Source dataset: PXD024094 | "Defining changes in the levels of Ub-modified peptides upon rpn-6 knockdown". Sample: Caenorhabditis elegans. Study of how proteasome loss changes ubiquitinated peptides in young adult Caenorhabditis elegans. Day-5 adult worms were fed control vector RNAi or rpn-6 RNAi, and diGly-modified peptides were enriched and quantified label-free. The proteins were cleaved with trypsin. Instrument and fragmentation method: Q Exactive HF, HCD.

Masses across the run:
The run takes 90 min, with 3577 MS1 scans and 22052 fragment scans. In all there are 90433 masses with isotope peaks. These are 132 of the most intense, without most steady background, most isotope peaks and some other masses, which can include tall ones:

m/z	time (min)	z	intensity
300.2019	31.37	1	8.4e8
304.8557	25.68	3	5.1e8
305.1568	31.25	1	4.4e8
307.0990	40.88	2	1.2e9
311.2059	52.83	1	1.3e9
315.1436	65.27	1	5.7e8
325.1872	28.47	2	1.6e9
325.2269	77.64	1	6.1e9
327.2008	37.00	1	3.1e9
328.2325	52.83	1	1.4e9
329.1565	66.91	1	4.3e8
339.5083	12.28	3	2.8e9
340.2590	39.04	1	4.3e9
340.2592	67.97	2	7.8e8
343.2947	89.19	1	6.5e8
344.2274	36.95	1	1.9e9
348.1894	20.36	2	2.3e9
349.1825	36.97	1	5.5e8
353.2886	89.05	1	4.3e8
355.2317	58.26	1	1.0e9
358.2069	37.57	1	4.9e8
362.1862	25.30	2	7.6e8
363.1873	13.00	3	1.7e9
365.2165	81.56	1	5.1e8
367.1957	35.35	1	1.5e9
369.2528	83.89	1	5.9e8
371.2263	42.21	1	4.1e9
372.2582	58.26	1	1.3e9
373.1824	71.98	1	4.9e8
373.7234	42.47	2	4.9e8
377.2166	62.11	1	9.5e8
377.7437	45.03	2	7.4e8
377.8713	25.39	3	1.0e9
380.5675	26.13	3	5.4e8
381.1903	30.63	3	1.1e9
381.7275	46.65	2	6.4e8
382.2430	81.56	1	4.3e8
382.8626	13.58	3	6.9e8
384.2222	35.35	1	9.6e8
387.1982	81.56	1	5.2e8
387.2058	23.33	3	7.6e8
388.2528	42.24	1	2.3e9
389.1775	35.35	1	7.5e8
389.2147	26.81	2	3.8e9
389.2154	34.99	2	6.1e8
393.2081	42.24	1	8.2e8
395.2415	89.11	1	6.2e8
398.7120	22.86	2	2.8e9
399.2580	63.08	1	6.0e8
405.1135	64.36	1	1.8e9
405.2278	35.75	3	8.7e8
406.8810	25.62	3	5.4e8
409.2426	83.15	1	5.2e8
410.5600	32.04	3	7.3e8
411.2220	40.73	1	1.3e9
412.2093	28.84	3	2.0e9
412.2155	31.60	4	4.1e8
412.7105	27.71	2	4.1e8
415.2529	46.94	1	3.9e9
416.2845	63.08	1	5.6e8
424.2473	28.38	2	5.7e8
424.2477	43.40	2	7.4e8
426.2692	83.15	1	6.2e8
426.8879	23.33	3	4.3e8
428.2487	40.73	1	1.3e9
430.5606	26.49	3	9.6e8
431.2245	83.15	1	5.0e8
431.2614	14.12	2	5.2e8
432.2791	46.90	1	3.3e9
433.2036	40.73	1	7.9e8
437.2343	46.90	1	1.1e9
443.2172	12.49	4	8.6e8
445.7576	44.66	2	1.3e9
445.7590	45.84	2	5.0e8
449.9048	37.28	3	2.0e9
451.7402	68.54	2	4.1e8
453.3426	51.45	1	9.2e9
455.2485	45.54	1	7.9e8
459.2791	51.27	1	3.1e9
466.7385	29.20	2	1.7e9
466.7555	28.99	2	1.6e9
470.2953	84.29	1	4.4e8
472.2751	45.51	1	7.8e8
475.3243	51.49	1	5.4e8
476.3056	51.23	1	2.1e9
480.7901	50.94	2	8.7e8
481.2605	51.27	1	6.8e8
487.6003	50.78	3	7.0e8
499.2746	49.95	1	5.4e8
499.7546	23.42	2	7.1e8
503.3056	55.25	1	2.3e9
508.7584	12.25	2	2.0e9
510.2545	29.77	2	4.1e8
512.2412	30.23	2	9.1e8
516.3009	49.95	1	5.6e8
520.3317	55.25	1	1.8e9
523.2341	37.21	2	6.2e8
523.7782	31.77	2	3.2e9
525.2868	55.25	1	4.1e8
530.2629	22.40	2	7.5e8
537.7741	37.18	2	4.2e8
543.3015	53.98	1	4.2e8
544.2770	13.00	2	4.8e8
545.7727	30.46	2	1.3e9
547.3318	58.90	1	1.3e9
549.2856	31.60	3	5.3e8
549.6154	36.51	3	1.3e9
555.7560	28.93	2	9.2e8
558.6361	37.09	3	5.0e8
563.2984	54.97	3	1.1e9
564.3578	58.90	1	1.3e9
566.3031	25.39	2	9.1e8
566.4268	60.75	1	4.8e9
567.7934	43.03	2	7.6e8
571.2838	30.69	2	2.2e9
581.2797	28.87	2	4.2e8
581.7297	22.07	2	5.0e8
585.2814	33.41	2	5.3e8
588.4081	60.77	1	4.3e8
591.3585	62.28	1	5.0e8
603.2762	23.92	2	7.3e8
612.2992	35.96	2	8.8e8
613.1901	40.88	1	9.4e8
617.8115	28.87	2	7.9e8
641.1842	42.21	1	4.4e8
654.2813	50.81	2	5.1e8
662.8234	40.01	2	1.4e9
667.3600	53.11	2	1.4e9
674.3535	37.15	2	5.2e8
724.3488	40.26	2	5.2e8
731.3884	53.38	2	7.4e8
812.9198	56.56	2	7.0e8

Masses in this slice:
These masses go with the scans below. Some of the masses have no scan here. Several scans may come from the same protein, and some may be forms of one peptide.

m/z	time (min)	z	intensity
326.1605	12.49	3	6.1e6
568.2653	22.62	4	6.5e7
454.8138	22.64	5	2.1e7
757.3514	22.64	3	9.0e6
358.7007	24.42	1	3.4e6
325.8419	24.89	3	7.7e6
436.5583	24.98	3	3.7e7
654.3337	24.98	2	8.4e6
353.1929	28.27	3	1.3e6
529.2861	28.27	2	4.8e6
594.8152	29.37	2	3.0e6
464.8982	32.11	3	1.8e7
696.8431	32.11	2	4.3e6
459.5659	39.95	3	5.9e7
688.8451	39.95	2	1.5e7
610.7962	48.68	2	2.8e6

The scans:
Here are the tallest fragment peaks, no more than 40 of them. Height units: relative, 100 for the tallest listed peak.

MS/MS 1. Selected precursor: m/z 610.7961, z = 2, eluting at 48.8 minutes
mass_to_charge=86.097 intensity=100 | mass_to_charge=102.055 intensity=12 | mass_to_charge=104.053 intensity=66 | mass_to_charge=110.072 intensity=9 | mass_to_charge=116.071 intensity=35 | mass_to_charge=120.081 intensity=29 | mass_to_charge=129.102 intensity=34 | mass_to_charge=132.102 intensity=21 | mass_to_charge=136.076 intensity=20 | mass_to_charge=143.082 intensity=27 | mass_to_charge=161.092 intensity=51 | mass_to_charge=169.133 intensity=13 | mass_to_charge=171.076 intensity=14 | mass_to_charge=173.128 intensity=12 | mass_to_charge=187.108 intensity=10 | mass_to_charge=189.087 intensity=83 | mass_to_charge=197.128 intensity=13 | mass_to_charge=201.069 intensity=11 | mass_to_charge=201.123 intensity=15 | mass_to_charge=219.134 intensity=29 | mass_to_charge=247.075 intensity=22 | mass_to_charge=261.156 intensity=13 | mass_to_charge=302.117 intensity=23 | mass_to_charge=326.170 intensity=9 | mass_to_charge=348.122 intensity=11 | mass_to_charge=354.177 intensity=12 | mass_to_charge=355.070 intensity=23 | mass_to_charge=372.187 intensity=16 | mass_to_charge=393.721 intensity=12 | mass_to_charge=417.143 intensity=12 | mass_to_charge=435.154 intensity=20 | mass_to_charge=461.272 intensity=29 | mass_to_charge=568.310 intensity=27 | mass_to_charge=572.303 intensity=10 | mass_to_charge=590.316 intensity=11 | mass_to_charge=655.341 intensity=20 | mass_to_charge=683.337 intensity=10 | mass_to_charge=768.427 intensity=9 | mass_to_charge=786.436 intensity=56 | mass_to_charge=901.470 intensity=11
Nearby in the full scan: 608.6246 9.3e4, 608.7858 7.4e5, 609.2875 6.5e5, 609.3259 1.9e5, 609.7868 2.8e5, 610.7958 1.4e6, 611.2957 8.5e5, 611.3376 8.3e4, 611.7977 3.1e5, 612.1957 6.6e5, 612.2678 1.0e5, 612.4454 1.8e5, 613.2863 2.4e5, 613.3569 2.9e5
Possible peptides: {"STMDPVEK(+114.04)SL": "99%"}
Assigned peaks: y1 at 132.102 | y2 at 219.134 | y3 at 461.272 | y4 at 590.316 | y6 at 786.436 | y6++ at 393.721 | y7 at 901.470 | b2 at 189.087 | b4 at 435.154 | y2-H2O at 201.123 | y4-H2O at 572.303 | y6-H2O at 768.427 | b2-H2O at 171.076 | b3-H2O at 302.117 | b4-H2O at 417.143 | a2 at 161.092 | int. PV-CO at 169.133 | int. PV at 197.128 | int. MD at 247.075 | int. PVE at 326.170 | int. TMD at 348.122 | int. EK(+114.04)-H2O at 354.177 | int. EK(+114.04) at 372.187 | int. PVEK(+114.04) at 568.310 | int. PVEK(+114.04)S at 655.341 | immonium L/I at 86.097 | immonium E at 102.055 | immonium M at 104.053

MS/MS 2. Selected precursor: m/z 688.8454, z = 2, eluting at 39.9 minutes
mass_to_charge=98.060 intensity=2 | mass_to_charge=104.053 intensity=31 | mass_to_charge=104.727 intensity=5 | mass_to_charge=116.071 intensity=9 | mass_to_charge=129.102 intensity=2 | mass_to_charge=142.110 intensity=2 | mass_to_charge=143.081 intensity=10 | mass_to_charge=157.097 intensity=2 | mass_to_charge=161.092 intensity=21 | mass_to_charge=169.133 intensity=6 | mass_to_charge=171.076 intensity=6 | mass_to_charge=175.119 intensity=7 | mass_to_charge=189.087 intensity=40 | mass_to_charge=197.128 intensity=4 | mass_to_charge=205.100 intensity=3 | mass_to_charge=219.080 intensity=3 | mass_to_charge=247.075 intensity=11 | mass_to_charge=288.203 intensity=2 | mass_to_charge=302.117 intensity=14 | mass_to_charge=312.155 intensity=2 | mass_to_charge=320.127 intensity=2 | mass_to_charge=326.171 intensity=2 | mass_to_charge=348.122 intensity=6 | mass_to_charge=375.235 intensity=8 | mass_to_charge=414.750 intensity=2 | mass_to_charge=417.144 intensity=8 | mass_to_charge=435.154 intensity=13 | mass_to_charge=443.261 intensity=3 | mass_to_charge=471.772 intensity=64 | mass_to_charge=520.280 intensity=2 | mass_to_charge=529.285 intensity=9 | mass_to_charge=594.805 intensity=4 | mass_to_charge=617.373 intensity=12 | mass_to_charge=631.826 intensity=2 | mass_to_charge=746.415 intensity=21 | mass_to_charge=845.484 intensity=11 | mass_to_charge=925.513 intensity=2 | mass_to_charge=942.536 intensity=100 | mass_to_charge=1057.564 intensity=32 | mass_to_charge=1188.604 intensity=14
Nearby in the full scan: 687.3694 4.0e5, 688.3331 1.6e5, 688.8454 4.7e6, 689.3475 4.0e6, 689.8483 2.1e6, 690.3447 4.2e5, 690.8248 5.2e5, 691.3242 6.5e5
Compared with scan 1, this peptide measures about 156.10 Da heavier. The peaks in common include scan 1's b2 and b4. Shifted by that mass: scan 1's y1 to 288.203 (y2 here), y2 to 375.235 (y3 here), y3 to 617.373 (y4 here), y4 to 746.415 (y5 here), y6 to 942.536 (y7 here).
Possible peptides: {"STMDPVEK(+114.04)SLR": "99%"}
Assigned peaks: y1 at 175.119 | y2 at 288.203 | y3 at 375.235 | y4 at 617.373 | y5 at 746.415 | y6 at 845.484 | y7 at 942.536 | y7++ at 471.772 | y8 at 1057.564 | y8++ at 529.285 | y9 at 1188.604 | y9++ at 594.805 | b2 at 189.087 | b3 at 320.127 | b4 at 435.154 | y7-NH3 at 925.513 | y8-H2O++ at 520.280 | b2-H2O at 171.076 | b3-H2O at 302.117 | b4-H2O at 417.144 | a2 at 161.092 | int. PV-CO at 169.133 | int. PV at 197.128 | int. MD-CO at 219.080 | int. MD at 247.075 | int. DPV at 312.155 | int. PVE at 326.171 | int. TMD at 348.122 | int. K(+114.04)SL at 443.261 | immonium M at 104.053

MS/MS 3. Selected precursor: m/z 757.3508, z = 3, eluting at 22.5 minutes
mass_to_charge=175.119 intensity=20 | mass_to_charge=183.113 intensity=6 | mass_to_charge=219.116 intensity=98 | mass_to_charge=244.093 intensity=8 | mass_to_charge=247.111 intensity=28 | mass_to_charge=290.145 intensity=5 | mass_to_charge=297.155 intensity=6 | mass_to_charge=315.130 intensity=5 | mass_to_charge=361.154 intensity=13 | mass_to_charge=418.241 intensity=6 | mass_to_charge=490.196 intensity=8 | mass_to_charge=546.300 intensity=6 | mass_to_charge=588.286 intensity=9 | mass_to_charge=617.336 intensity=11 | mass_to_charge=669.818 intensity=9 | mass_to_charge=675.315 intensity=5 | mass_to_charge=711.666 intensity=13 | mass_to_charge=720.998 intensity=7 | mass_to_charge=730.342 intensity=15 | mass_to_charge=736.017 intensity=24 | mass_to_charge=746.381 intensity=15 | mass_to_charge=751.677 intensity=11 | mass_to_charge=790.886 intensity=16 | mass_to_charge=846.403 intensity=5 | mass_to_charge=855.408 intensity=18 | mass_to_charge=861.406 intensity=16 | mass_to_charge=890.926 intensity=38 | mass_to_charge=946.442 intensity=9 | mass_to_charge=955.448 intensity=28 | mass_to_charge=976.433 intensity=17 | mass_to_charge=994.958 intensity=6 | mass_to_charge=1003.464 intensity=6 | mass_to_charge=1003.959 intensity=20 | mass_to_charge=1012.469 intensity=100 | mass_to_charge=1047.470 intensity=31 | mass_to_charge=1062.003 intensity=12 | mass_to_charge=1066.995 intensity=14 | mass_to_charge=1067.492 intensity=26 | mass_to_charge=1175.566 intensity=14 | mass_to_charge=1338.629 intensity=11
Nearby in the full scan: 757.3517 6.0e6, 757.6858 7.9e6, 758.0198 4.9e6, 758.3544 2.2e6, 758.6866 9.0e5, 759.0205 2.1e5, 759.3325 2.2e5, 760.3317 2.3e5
Possible peptides: {"M(+15.99)VNEAEK(+114.04)YKADDEAQKDR": "99%"}
Assigned peaks: y1 at 175.119 | y2 at 290.145 | y3 at 418.241 | y4 at 546.300 | y5 at 617.336 | y6 at 746.381 | y7 at 861.406 | y8 at 976.433 | y9 at 1047.470 | y10 at 1175.566 | y10++ at 588.286 | y11 at 1338.629 | y11++ at 669.818 | y12++ at 790.886 | y13++ at 855.408 | y14++ at 890.926 | y15++ at 955.448 | y16++ at 1012.469 | y16+++ at 675.315 | y17++ at 1062.003 | b2 at 247.111 | b3 at 361.154 | b4 at 490.196 | y13-H2O++ at 846.403 | y15-H2O++ at 946.442 | y16-H2O++ at 1003.464 | y16-NH3++ at 1003.959 | b2-CH4SO at 183.113 | b3-CH4SO at 297.155 | a2 at 219.116 | precursor-CH4SO+++ at 736.017 | precursor-NH3+++ at 751.677 | int. NE at 244.093 | int. NEA at 315.130

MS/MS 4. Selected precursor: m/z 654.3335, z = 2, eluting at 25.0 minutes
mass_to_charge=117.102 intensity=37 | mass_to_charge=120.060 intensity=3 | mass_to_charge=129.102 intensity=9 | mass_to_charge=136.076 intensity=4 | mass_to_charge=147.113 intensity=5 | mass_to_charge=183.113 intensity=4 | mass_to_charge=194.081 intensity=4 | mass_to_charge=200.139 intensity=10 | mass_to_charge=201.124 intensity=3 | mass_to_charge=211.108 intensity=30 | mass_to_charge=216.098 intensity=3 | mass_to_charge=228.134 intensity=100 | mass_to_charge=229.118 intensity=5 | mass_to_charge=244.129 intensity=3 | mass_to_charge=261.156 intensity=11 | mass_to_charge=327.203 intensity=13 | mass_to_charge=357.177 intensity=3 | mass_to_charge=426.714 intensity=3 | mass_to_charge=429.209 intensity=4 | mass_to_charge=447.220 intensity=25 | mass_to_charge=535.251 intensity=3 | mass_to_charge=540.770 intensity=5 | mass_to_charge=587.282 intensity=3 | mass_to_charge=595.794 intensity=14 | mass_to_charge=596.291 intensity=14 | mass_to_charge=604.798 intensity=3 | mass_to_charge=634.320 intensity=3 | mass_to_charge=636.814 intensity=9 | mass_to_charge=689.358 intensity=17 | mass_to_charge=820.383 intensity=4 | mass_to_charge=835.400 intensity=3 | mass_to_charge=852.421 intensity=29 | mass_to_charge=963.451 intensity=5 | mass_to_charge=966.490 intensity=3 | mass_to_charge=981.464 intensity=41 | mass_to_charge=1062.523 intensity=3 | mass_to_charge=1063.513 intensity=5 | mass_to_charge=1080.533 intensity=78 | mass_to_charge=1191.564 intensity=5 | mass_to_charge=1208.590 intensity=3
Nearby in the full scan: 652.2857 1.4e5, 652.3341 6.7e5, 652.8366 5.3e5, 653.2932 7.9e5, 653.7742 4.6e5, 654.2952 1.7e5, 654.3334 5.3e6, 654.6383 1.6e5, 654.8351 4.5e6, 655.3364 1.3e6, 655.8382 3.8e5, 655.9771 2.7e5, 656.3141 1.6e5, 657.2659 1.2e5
Possible peptides: {"VQVEYK(+114.04)GENK": "99%"}
Assigned peaks: y1 at 147.113 | y2 at 261.156 | y4 at 447.220 | y5 at 689.358 | y6 at 852.421 | y6++ at 426.714 | y7 at 981.464 | y8 at 1080.533 | y8++ at 540.770 | y9 at 1208.590 | y9++ at 604.798 | b2 at 228.134 | b3 at 327.203 | y1-H2O at 129.102 | y2-NH3 at 244.129 | y4-H2O at 429.209 | y6-NH3 at 835.400 | y7-H2O at 963.451 | y8-H2O at 1062.523 | y8-NH3 at 1063.513 | y9-NH3 at 1191.564 | y9-H2O++ at 595.794 | y9-NH3++ at 596.291 | b2-NH3 at 211.108 | a2 at 200.139 | int. VE-CO at 201.124 | int. VE at 229.118 | int. QVE at 357.177 | int. EYK(+114.04) at 535.251 | int. VEYK(+114.04) at 634.320 | immonium Y at 136.076

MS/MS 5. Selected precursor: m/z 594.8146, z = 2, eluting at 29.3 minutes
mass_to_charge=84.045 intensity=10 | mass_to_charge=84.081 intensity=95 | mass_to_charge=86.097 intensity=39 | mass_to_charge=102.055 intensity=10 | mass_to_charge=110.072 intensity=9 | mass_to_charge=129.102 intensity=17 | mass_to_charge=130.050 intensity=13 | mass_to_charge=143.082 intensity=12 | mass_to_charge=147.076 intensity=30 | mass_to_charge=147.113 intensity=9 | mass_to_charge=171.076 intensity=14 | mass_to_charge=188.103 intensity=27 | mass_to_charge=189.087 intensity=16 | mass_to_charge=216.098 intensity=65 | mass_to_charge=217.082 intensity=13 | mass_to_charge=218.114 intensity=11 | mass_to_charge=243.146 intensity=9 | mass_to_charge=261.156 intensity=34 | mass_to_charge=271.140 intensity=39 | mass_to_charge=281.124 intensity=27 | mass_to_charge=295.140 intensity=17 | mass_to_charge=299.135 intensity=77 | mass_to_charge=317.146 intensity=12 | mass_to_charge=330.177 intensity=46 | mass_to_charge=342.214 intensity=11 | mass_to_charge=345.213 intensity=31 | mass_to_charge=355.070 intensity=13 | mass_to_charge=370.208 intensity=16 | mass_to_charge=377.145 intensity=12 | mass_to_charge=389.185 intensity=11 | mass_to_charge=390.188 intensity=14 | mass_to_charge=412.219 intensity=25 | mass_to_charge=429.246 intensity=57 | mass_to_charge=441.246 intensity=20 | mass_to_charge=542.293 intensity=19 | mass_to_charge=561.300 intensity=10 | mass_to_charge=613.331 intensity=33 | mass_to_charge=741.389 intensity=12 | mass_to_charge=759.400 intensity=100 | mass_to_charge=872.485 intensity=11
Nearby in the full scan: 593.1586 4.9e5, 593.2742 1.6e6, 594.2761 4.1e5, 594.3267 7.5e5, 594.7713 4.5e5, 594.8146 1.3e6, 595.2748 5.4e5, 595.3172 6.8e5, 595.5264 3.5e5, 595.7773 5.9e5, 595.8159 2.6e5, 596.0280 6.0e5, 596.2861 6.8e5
Possible peptides: {"NTTIPTK(+114.04)TAQ": "99%"}
Assigned peaks: y1 at 147.076 | y2 at 218.114 | y4 at 561.300 | y6 at 759.400 | y7 at 872.485 | b2 at 216.098 | b3 at 317.146 | y1-NH3 at 130.050 | y6-H2O at 741.389 | b3-H2O at 299.135 | b4-H2O at 412.219 | a2 at 188.103 | int. PTK(+114.04) at 441.246 | int. PTK(+114.04)T at 542.293 | int. PTK(+114.04)TA at 613.331 | immonium Q-NH3 at 84.045 | immonium L/I at 86.097

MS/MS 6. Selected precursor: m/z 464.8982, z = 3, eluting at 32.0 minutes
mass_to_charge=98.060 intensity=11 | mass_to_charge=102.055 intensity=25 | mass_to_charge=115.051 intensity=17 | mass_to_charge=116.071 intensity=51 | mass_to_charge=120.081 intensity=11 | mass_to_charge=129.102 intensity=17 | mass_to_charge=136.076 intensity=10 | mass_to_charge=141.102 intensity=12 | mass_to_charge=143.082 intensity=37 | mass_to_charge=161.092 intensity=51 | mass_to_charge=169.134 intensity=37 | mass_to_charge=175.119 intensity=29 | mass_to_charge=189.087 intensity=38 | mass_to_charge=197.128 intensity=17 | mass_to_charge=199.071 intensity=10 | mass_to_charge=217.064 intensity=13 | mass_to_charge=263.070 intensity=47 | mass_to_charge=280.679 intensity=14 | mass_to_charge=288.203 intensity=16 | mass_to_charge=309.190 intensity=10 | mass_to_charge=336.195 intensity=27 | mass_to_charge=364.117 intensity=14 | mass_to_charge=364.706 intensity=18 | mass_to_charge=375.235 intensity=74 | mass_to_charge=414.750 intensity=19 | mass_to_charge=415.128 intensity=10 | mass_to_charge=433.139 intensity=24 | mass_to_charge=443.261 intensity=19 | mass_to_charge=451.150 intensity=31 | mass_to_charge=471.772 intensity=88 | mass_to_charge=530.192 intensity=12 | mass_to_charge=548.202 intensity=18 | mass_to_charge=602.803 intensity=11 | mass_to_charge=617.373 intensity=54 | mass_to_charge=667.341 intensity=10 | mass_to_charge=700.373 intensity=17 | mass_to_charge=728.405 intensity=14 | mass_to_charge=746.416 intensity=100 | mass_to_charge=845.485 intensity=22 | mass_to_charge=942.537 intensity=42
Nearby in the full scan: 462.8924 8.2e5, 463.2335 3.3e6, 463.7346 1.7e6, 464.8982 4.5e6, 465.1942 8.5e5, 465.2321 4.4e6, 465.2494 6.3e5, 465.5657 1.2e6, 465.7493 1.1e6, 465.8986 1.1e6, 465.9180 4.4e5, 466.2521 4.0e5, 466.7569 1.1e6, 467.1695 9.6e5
Against scan 2, the neutral mass is about 16.00 Da heavier. Recurring here: that scan's y1, y2, y3, y4, y5, y6, y7 and y7++. Shifted by that mass, divided by the ion's charge: scan 2's b4 to 451.150, y9++ to 602.803.
Possible peptides: {"STM(+15.99)DPVEK(+114.04)SLR": "99%"}
Assigned peaks: y1 at 175.119 | y2 at 288.203 | y3 at 375.235 | y4 at 617.373 | y4++ at 309.190 | y5 at 746.416 | y6 at 845.485 | y7 at 942.537 | y7++ at 471.772 | y9++ at 602.803 | b2 at 189.087 | b4 at 451.150 | b5 at 548.202 | y5-H2O at 728.405 | y5-H2O++ at 364.706 | b4-H2O at 433.139 | b5-H2O at 530.192 | a2 at 161.092 | int. PV-CO at 169.134 | int. PV at 197.128 | int. M(+15.99)D at 263.070 | int. TM(+15.99)D at 364.117 | int. K(+114.04)SL at 443.261 | immonium E at 102.055

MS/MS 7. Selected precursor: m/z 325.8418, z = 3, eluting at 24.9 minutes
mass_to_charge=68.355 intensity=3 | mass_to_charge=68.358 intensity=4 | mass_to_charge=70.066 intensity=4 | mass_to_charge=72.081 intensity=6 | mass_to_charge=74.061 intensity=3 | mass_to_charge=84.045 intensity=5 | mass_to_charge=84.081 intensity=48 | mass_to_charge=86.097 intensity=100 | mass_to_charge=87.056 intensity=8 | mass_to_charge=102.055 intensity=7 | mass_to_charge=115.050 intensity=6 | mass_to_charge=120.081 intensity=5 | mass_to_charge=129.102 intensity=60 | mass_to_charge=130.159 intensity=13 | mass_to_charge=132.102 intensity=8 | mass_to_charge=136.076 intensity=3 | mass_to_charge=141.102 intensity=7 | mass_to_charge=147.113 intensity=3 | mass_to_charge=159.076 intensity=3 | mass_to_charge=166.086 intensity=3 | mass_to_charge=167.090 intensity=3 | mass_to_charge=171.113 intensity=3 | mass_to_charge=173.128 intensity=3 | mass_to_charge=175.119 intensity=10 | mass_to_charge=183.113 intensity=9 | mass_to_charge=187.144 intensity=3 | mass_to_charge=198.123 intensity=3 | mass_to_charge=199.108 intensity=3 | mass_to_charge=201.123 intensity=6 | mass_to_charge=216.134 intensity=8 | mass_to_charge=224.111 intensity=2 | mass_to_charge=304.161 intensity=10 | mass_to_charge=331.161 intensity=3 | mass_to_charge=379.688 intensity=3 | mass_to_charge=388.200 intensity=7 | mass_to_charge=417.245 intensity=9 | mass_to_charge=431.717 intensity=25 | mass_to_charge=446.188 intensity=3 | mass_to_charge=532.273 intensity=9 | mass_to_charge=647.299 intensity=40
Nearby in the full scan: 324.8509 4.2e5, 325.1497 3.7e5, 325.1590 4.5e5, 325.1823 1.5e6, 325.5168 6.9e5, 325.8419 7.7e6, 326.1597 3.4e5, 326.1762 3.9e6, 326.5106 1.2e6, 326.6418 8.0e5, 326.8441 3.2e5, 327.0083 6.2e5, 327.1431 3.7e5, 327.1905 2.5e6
Possible peptides: {"LSKDDIER": "99%"}
Assigned peaks: y1 at 175.119 | y2 at 304.161 | y3 at 417.245 | y4 at 532.273 | y5 at 647.299 | y6++ at 388.200 | y7++ at 431.717 | b2 at 201.123 | y6-NH3++ at 379.688 | b2-H2O at 183.113 | a2 at 173.128 | int. SK-H2O at 198.123 | int. SK at 216.134 | int. SKD at 331.161 | int. SKDD at 446.188 | immonium E-H2O at 84.045 | immonium K-NH3 at 84.081 | immonium L/I at 86.097 | immonium E at 102.055

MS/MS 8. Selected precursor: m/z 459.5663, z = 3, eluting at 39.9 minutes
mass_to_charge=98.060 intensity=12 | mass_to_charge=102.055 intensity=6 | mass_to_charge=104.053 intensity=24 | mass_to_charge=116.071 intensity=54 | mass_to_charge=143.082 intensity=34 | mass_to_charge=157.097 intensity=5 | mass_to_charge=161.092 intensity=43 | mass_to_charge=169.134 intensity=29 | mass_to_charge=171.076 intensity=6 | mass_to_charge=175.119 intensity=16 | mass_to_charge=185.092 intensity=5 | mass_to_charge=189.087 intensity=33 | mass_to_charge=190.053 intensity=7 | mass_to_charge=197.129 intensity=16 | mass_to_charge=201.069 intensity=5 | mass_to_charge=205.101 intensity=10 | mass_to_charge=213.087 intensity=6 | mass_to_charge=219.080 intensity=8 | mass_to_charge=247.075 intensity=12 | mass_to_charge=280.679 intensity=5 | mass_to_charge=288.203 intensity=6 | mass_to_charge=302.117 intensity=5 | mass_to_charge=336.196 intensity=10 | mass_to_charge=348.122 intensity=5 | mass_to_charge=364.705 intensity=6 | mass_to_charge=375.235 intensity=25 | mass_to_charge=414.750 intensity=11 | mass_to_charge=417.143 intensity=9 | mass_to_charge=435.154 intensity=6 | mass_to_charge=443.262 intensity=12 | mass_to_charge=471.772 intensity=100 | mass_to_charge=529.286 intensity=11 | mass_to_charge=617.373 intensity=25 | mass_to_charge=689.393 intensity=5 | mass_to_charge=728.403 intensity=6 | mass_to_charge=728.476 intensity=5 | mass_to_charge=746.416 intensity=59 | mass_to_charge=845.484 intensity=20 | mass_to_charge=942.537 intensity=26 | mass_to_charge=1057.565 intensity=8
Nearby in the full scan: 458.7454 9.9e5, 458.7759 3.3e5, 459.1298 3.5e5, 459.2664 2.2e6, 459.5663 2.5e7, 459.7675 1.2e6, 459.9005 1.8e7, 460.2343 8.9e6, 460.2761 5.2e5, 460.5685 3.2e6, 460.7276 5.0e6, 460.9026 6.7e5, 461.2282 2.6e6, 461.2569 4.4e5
Same neutral mass as scan 2, at another charge and at about the same time. The peaks in common include scan 2's y3, y4, y5, y6, y7, y7++, y8 and y8++.
Possible peptides: {"STMDPVEK(+114.04)SLR": "99%"}
Assigned peaks: y1 at 175.119 | y2 at 288.203 | y3 at 375.235 | y4 at 617.373 | y5 at 746.416 | y6 at 845.484 | y7 at 942.537 | y7++ at 471.772 | y8 at 1057.565 | y8++ at 529.286 | b2 at 189.087 | b4 at 435.154 | y5-H2O at 728.403 | y5-H2O++ at 364.705 | b2-H2O at 171.076 | b3-H2O at 302.117 | b4-H2O at 417.143 | a2 at 161.092 | int. PV-CO at 169.134 | int. DP-CO at 185.092 | int. PV at 197.129 | int. DP at 213.087 | int. MD-CO at 219.080 | int. MD at 247.075 | int. TMD at 348.122 | int. K(+114.04)SL at 443.262 | immonium E at 102.055 | immonium M at 104.053

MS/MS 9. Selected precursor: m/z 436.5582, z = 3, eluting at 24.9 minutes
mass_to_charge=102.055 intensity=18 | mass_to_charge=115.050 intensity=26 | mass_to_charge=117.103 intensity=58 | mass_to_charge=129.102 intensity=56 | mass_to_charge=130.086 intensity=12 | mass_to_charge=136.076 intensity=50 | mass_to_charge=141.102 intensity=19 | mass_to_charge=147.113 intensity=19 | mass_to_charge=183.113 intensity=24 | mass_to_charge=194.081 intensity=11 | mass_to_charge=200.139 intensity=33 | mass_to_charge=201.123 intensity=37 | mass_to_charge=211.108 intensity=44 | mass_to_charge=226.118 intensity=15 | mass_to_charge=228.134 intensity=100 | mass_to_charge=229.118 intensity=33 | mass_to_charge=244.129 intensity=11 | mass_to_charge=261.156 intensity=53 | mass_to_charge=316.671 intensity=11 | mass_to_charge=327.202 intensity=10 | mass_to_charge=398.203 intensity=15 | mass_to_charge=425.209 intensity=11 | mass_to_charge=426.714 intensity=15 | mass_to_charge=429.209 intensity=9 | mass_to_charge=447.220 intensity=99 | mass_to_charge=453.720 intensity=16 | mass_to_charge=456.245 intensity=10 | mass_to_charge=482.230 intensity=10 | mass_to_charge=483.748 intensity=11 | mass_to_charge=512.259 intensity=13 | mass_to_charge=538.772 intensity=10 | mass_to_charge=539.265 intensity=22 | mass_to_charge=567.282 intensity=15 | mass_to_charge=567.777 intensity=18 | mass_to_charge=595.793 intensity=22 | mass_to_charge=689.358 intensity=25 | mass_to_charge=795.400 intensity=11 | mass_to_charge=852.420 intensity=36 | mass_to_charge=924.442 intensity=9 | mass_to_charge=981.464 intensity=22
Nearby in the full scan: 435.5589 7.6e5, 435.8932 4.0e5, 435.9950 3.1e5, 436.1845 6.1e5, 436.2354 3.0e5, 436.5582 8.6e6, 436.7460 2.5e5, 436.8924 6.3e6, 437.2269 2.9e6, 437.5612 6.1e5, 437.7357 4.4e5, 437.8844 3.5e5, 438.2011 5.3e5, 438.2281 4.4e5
Same neutral mass as scan 4, in a different charge state and at about the same time. Recurring here: scan 4's b3, y1, y2, y4, y5, y6, y6++ and y7.
Possible peptides: {"VQVEYK(+114.04)GENK": "99%"}
Assigned peaks: y1 at 147.113 | y2 at 261.156 | y4 at 447.220 | y5 at 689.358 | y6 at 852.420 | y6++ at 426.714 | y7 at 981.464 | b2 at 228.134 | b3 at 327.202 | b4 at 456.245 | y1-H2O at 129.102 | y1-NH3 at 130.086 | y2-NH3 at 244.129 | y4-H2O at 429.209 | y7-H2O++ at 482.230 | y9-H2O++ at 595.793 | b2-NH3 at 211.108 | a2 at 200.139 | int. VE-CO at 201.123 | int. VE at 229.118 | immonium E at 102.055 | immonium Y at 136.076

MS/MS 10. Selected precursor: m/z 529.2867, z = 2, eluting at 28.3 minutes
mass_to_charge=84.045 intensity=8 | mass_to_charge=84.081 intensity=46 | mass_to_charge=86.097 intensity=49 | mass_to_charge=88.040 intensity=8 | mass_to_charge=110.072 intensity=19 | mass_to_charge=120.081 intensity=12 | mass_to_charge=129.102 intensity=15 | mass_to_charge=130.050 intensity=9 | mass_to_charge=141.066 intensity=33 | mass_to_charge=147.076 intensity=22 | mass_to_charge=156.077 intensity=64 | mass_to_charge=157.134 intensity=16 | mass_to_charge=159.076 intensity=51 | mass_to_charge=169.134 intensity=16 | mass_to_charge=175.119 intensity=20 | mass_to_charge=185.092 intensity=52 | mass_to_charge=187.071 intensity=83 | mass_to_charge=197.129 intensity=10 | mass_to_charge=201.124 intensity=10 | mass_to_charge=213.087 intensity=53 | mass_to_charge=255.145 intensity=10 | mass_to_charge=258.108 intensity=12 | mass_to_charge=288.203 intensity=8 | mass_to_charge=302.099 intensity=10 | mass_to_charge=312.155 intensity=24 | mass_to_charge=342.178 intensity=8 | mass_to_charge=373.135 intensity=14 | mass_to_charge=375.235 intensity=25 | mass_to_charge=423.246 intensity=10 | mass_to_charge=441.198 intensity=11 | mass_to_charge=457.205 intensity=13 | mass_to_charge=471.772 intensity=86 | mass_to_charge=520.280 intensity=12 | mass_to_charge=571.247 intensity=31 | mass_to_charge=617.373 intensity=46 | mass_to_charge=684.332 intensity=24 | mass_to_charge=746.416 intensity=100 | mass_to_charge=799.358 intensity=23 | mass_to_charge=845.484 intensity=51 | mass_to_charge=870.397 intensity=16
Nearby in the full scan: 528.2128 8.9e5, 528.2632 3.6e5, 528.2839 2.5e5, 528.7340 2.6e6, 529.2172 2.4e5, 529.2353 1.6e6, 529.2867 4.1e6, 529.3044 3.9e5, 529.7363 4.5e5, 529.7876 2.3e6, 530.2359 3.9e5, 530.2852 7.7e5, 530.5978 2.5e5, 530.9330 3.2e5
Compared with scan 2, this peptide measures about 319.12 Da lighter. The peaks in common include scan 2's y1, y2, y3, y4, y5, y6 and y7++.
Possible peptides: {"DPVEK(+114.04)SLR": "99%"}
Assigned peaks: y1 at 175.119 | y2 at 288.203 | y3 at 375.235 | y4 at 617.373 | y5 at 746.416 | y6 at 845.484 | y6++ at 423.246 | y7++ at 471.772 | b2 at 213.087 | b3 at 312.155 | b4 at 441.198 | a1 at 88.040 | a2 at 185.092 | precursor-H2O++ at 520.280 | int. PV-CO at 169.134 | int. PV at 197.129 | int. SL at 201.124 | immonium E-H2O at 84.045 | immonium L/I at 86.097

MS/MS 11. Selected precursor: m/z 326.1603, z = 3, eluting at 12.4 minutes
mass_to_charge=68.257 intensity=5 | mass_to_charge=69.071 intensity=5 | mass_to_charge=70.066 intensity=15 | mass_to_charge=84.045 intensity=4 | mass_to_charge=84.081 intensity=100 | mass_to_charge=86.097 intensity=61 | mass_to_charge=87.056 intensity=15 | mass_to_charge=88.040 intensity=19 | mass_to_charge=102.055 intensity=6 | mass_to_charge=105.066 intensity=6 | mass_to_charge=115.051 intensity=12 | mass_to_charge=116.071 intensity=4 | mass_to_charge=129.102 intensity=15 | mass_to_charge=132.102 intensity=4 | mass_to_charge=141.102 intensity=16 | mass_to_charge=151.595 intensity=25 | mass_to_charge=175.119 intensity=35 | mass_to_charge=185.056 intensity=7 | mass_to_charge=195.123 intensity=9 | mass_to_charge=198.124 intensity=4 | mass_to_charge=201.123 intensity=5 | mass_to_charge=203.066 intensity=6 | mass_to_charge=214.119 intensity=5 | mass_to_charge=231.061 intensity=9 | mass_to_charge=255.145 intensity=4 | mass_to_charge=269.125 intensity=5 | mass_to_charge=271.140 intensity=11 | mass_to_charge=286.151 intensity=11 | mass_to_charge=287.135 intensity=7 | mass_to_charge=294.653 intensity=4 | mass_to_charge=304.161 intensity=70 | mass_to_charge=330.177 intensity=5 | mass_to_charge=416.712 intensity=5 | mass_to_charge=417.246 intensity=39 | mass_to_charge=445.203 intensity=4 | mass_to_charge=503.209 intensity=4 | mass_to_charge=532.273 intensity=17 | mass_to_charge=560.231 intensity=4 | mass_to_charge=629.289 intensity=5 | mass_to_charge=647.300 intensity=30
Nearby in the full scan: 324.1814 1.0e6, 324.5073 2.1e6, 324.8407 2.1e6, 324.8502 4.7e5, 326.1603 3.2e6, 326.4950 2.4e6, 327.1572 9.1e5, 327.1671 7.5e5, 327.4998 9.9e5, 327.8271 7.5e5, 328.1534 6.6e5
Against scan 7, this peptide measures about 0.96 Da heavier. Shared peaks include that scan's y1, y2, y3, y4 and y5.
Possible peptides: {"SK(+114.04)DDIER": "99%"}
Assigned peaks: y1 at 175.119 | y2 at 304.161 | y3 at 417.246 | y4 at 532.273 | y5 at 647.300 | b2 at 330.177 | b3 at 445.203 | b4 at 560.231 | y2-H2O at 286.151 | y2-NH3 at 287.135 | y5-H2O at 629.289 | int. DD-CO at 203.066 | int. DD at 231.061 | immonium E-H2O at 84.045 | immonium L/I at 86.097 | immonium D at 88.040 | immonium E at 102.055

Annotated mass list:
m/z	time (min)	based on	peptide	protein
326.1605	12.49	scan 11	SK(+114.04)DDIER	hsp-1
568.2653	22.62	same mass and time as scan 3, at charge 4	M(+15.99)VNEAEK(+114.04)YKADDEAQKDR	hsp-1
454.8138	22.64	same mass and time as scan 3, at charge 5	M(+15.99)VNEAEK(+114.04)YKADDEAQKDR	hsp-1
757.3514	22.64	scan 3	M(+15.99)VNEAEK(+114.04)YKADDEAQKDR	hsp-1
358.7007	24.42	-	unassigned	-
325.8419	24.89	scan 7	LSKDDIER	hsp-1
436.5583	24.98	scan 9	VQVEYK(+114.04)GENK	hsp-1
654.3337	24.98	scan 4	VQVEYK(+114.04)GENK	hsp-1
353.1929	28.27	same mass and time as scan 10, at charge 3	DPVEK(+114.04)SLR	hsp-1
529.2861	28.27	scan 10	DPVEK(+114.04)SLR	hsp-1
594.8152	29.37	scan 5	NTTIPTK(+114.04)TAQ	hsp-1
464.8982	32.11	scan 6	STM(+15.99)DPVEK(+114.04)SLR	hsp-1
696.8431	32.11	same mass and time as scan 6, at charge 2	STM(+15.99)DPVEK(+114.04)SLR	hsp-1
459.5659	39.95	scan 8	STMDPVEK(+114.04)SLR	hsp-1
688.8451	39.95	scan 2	STMDPVEK(+114.04)SLR	hsp-1
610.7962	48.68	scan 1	STMDPVEK(+114.04)SL	hsp-1

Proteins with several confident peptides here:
- Scans 1, 2, 3, 4, 5, 6, 7, 8, 9, 10 and 11: 8 peptides of Heat shock protein hsp-1 (hsp-1, P09446). These scans cover residues 104-113, 313-323, 418-427 and 511-536 of its 640 residues.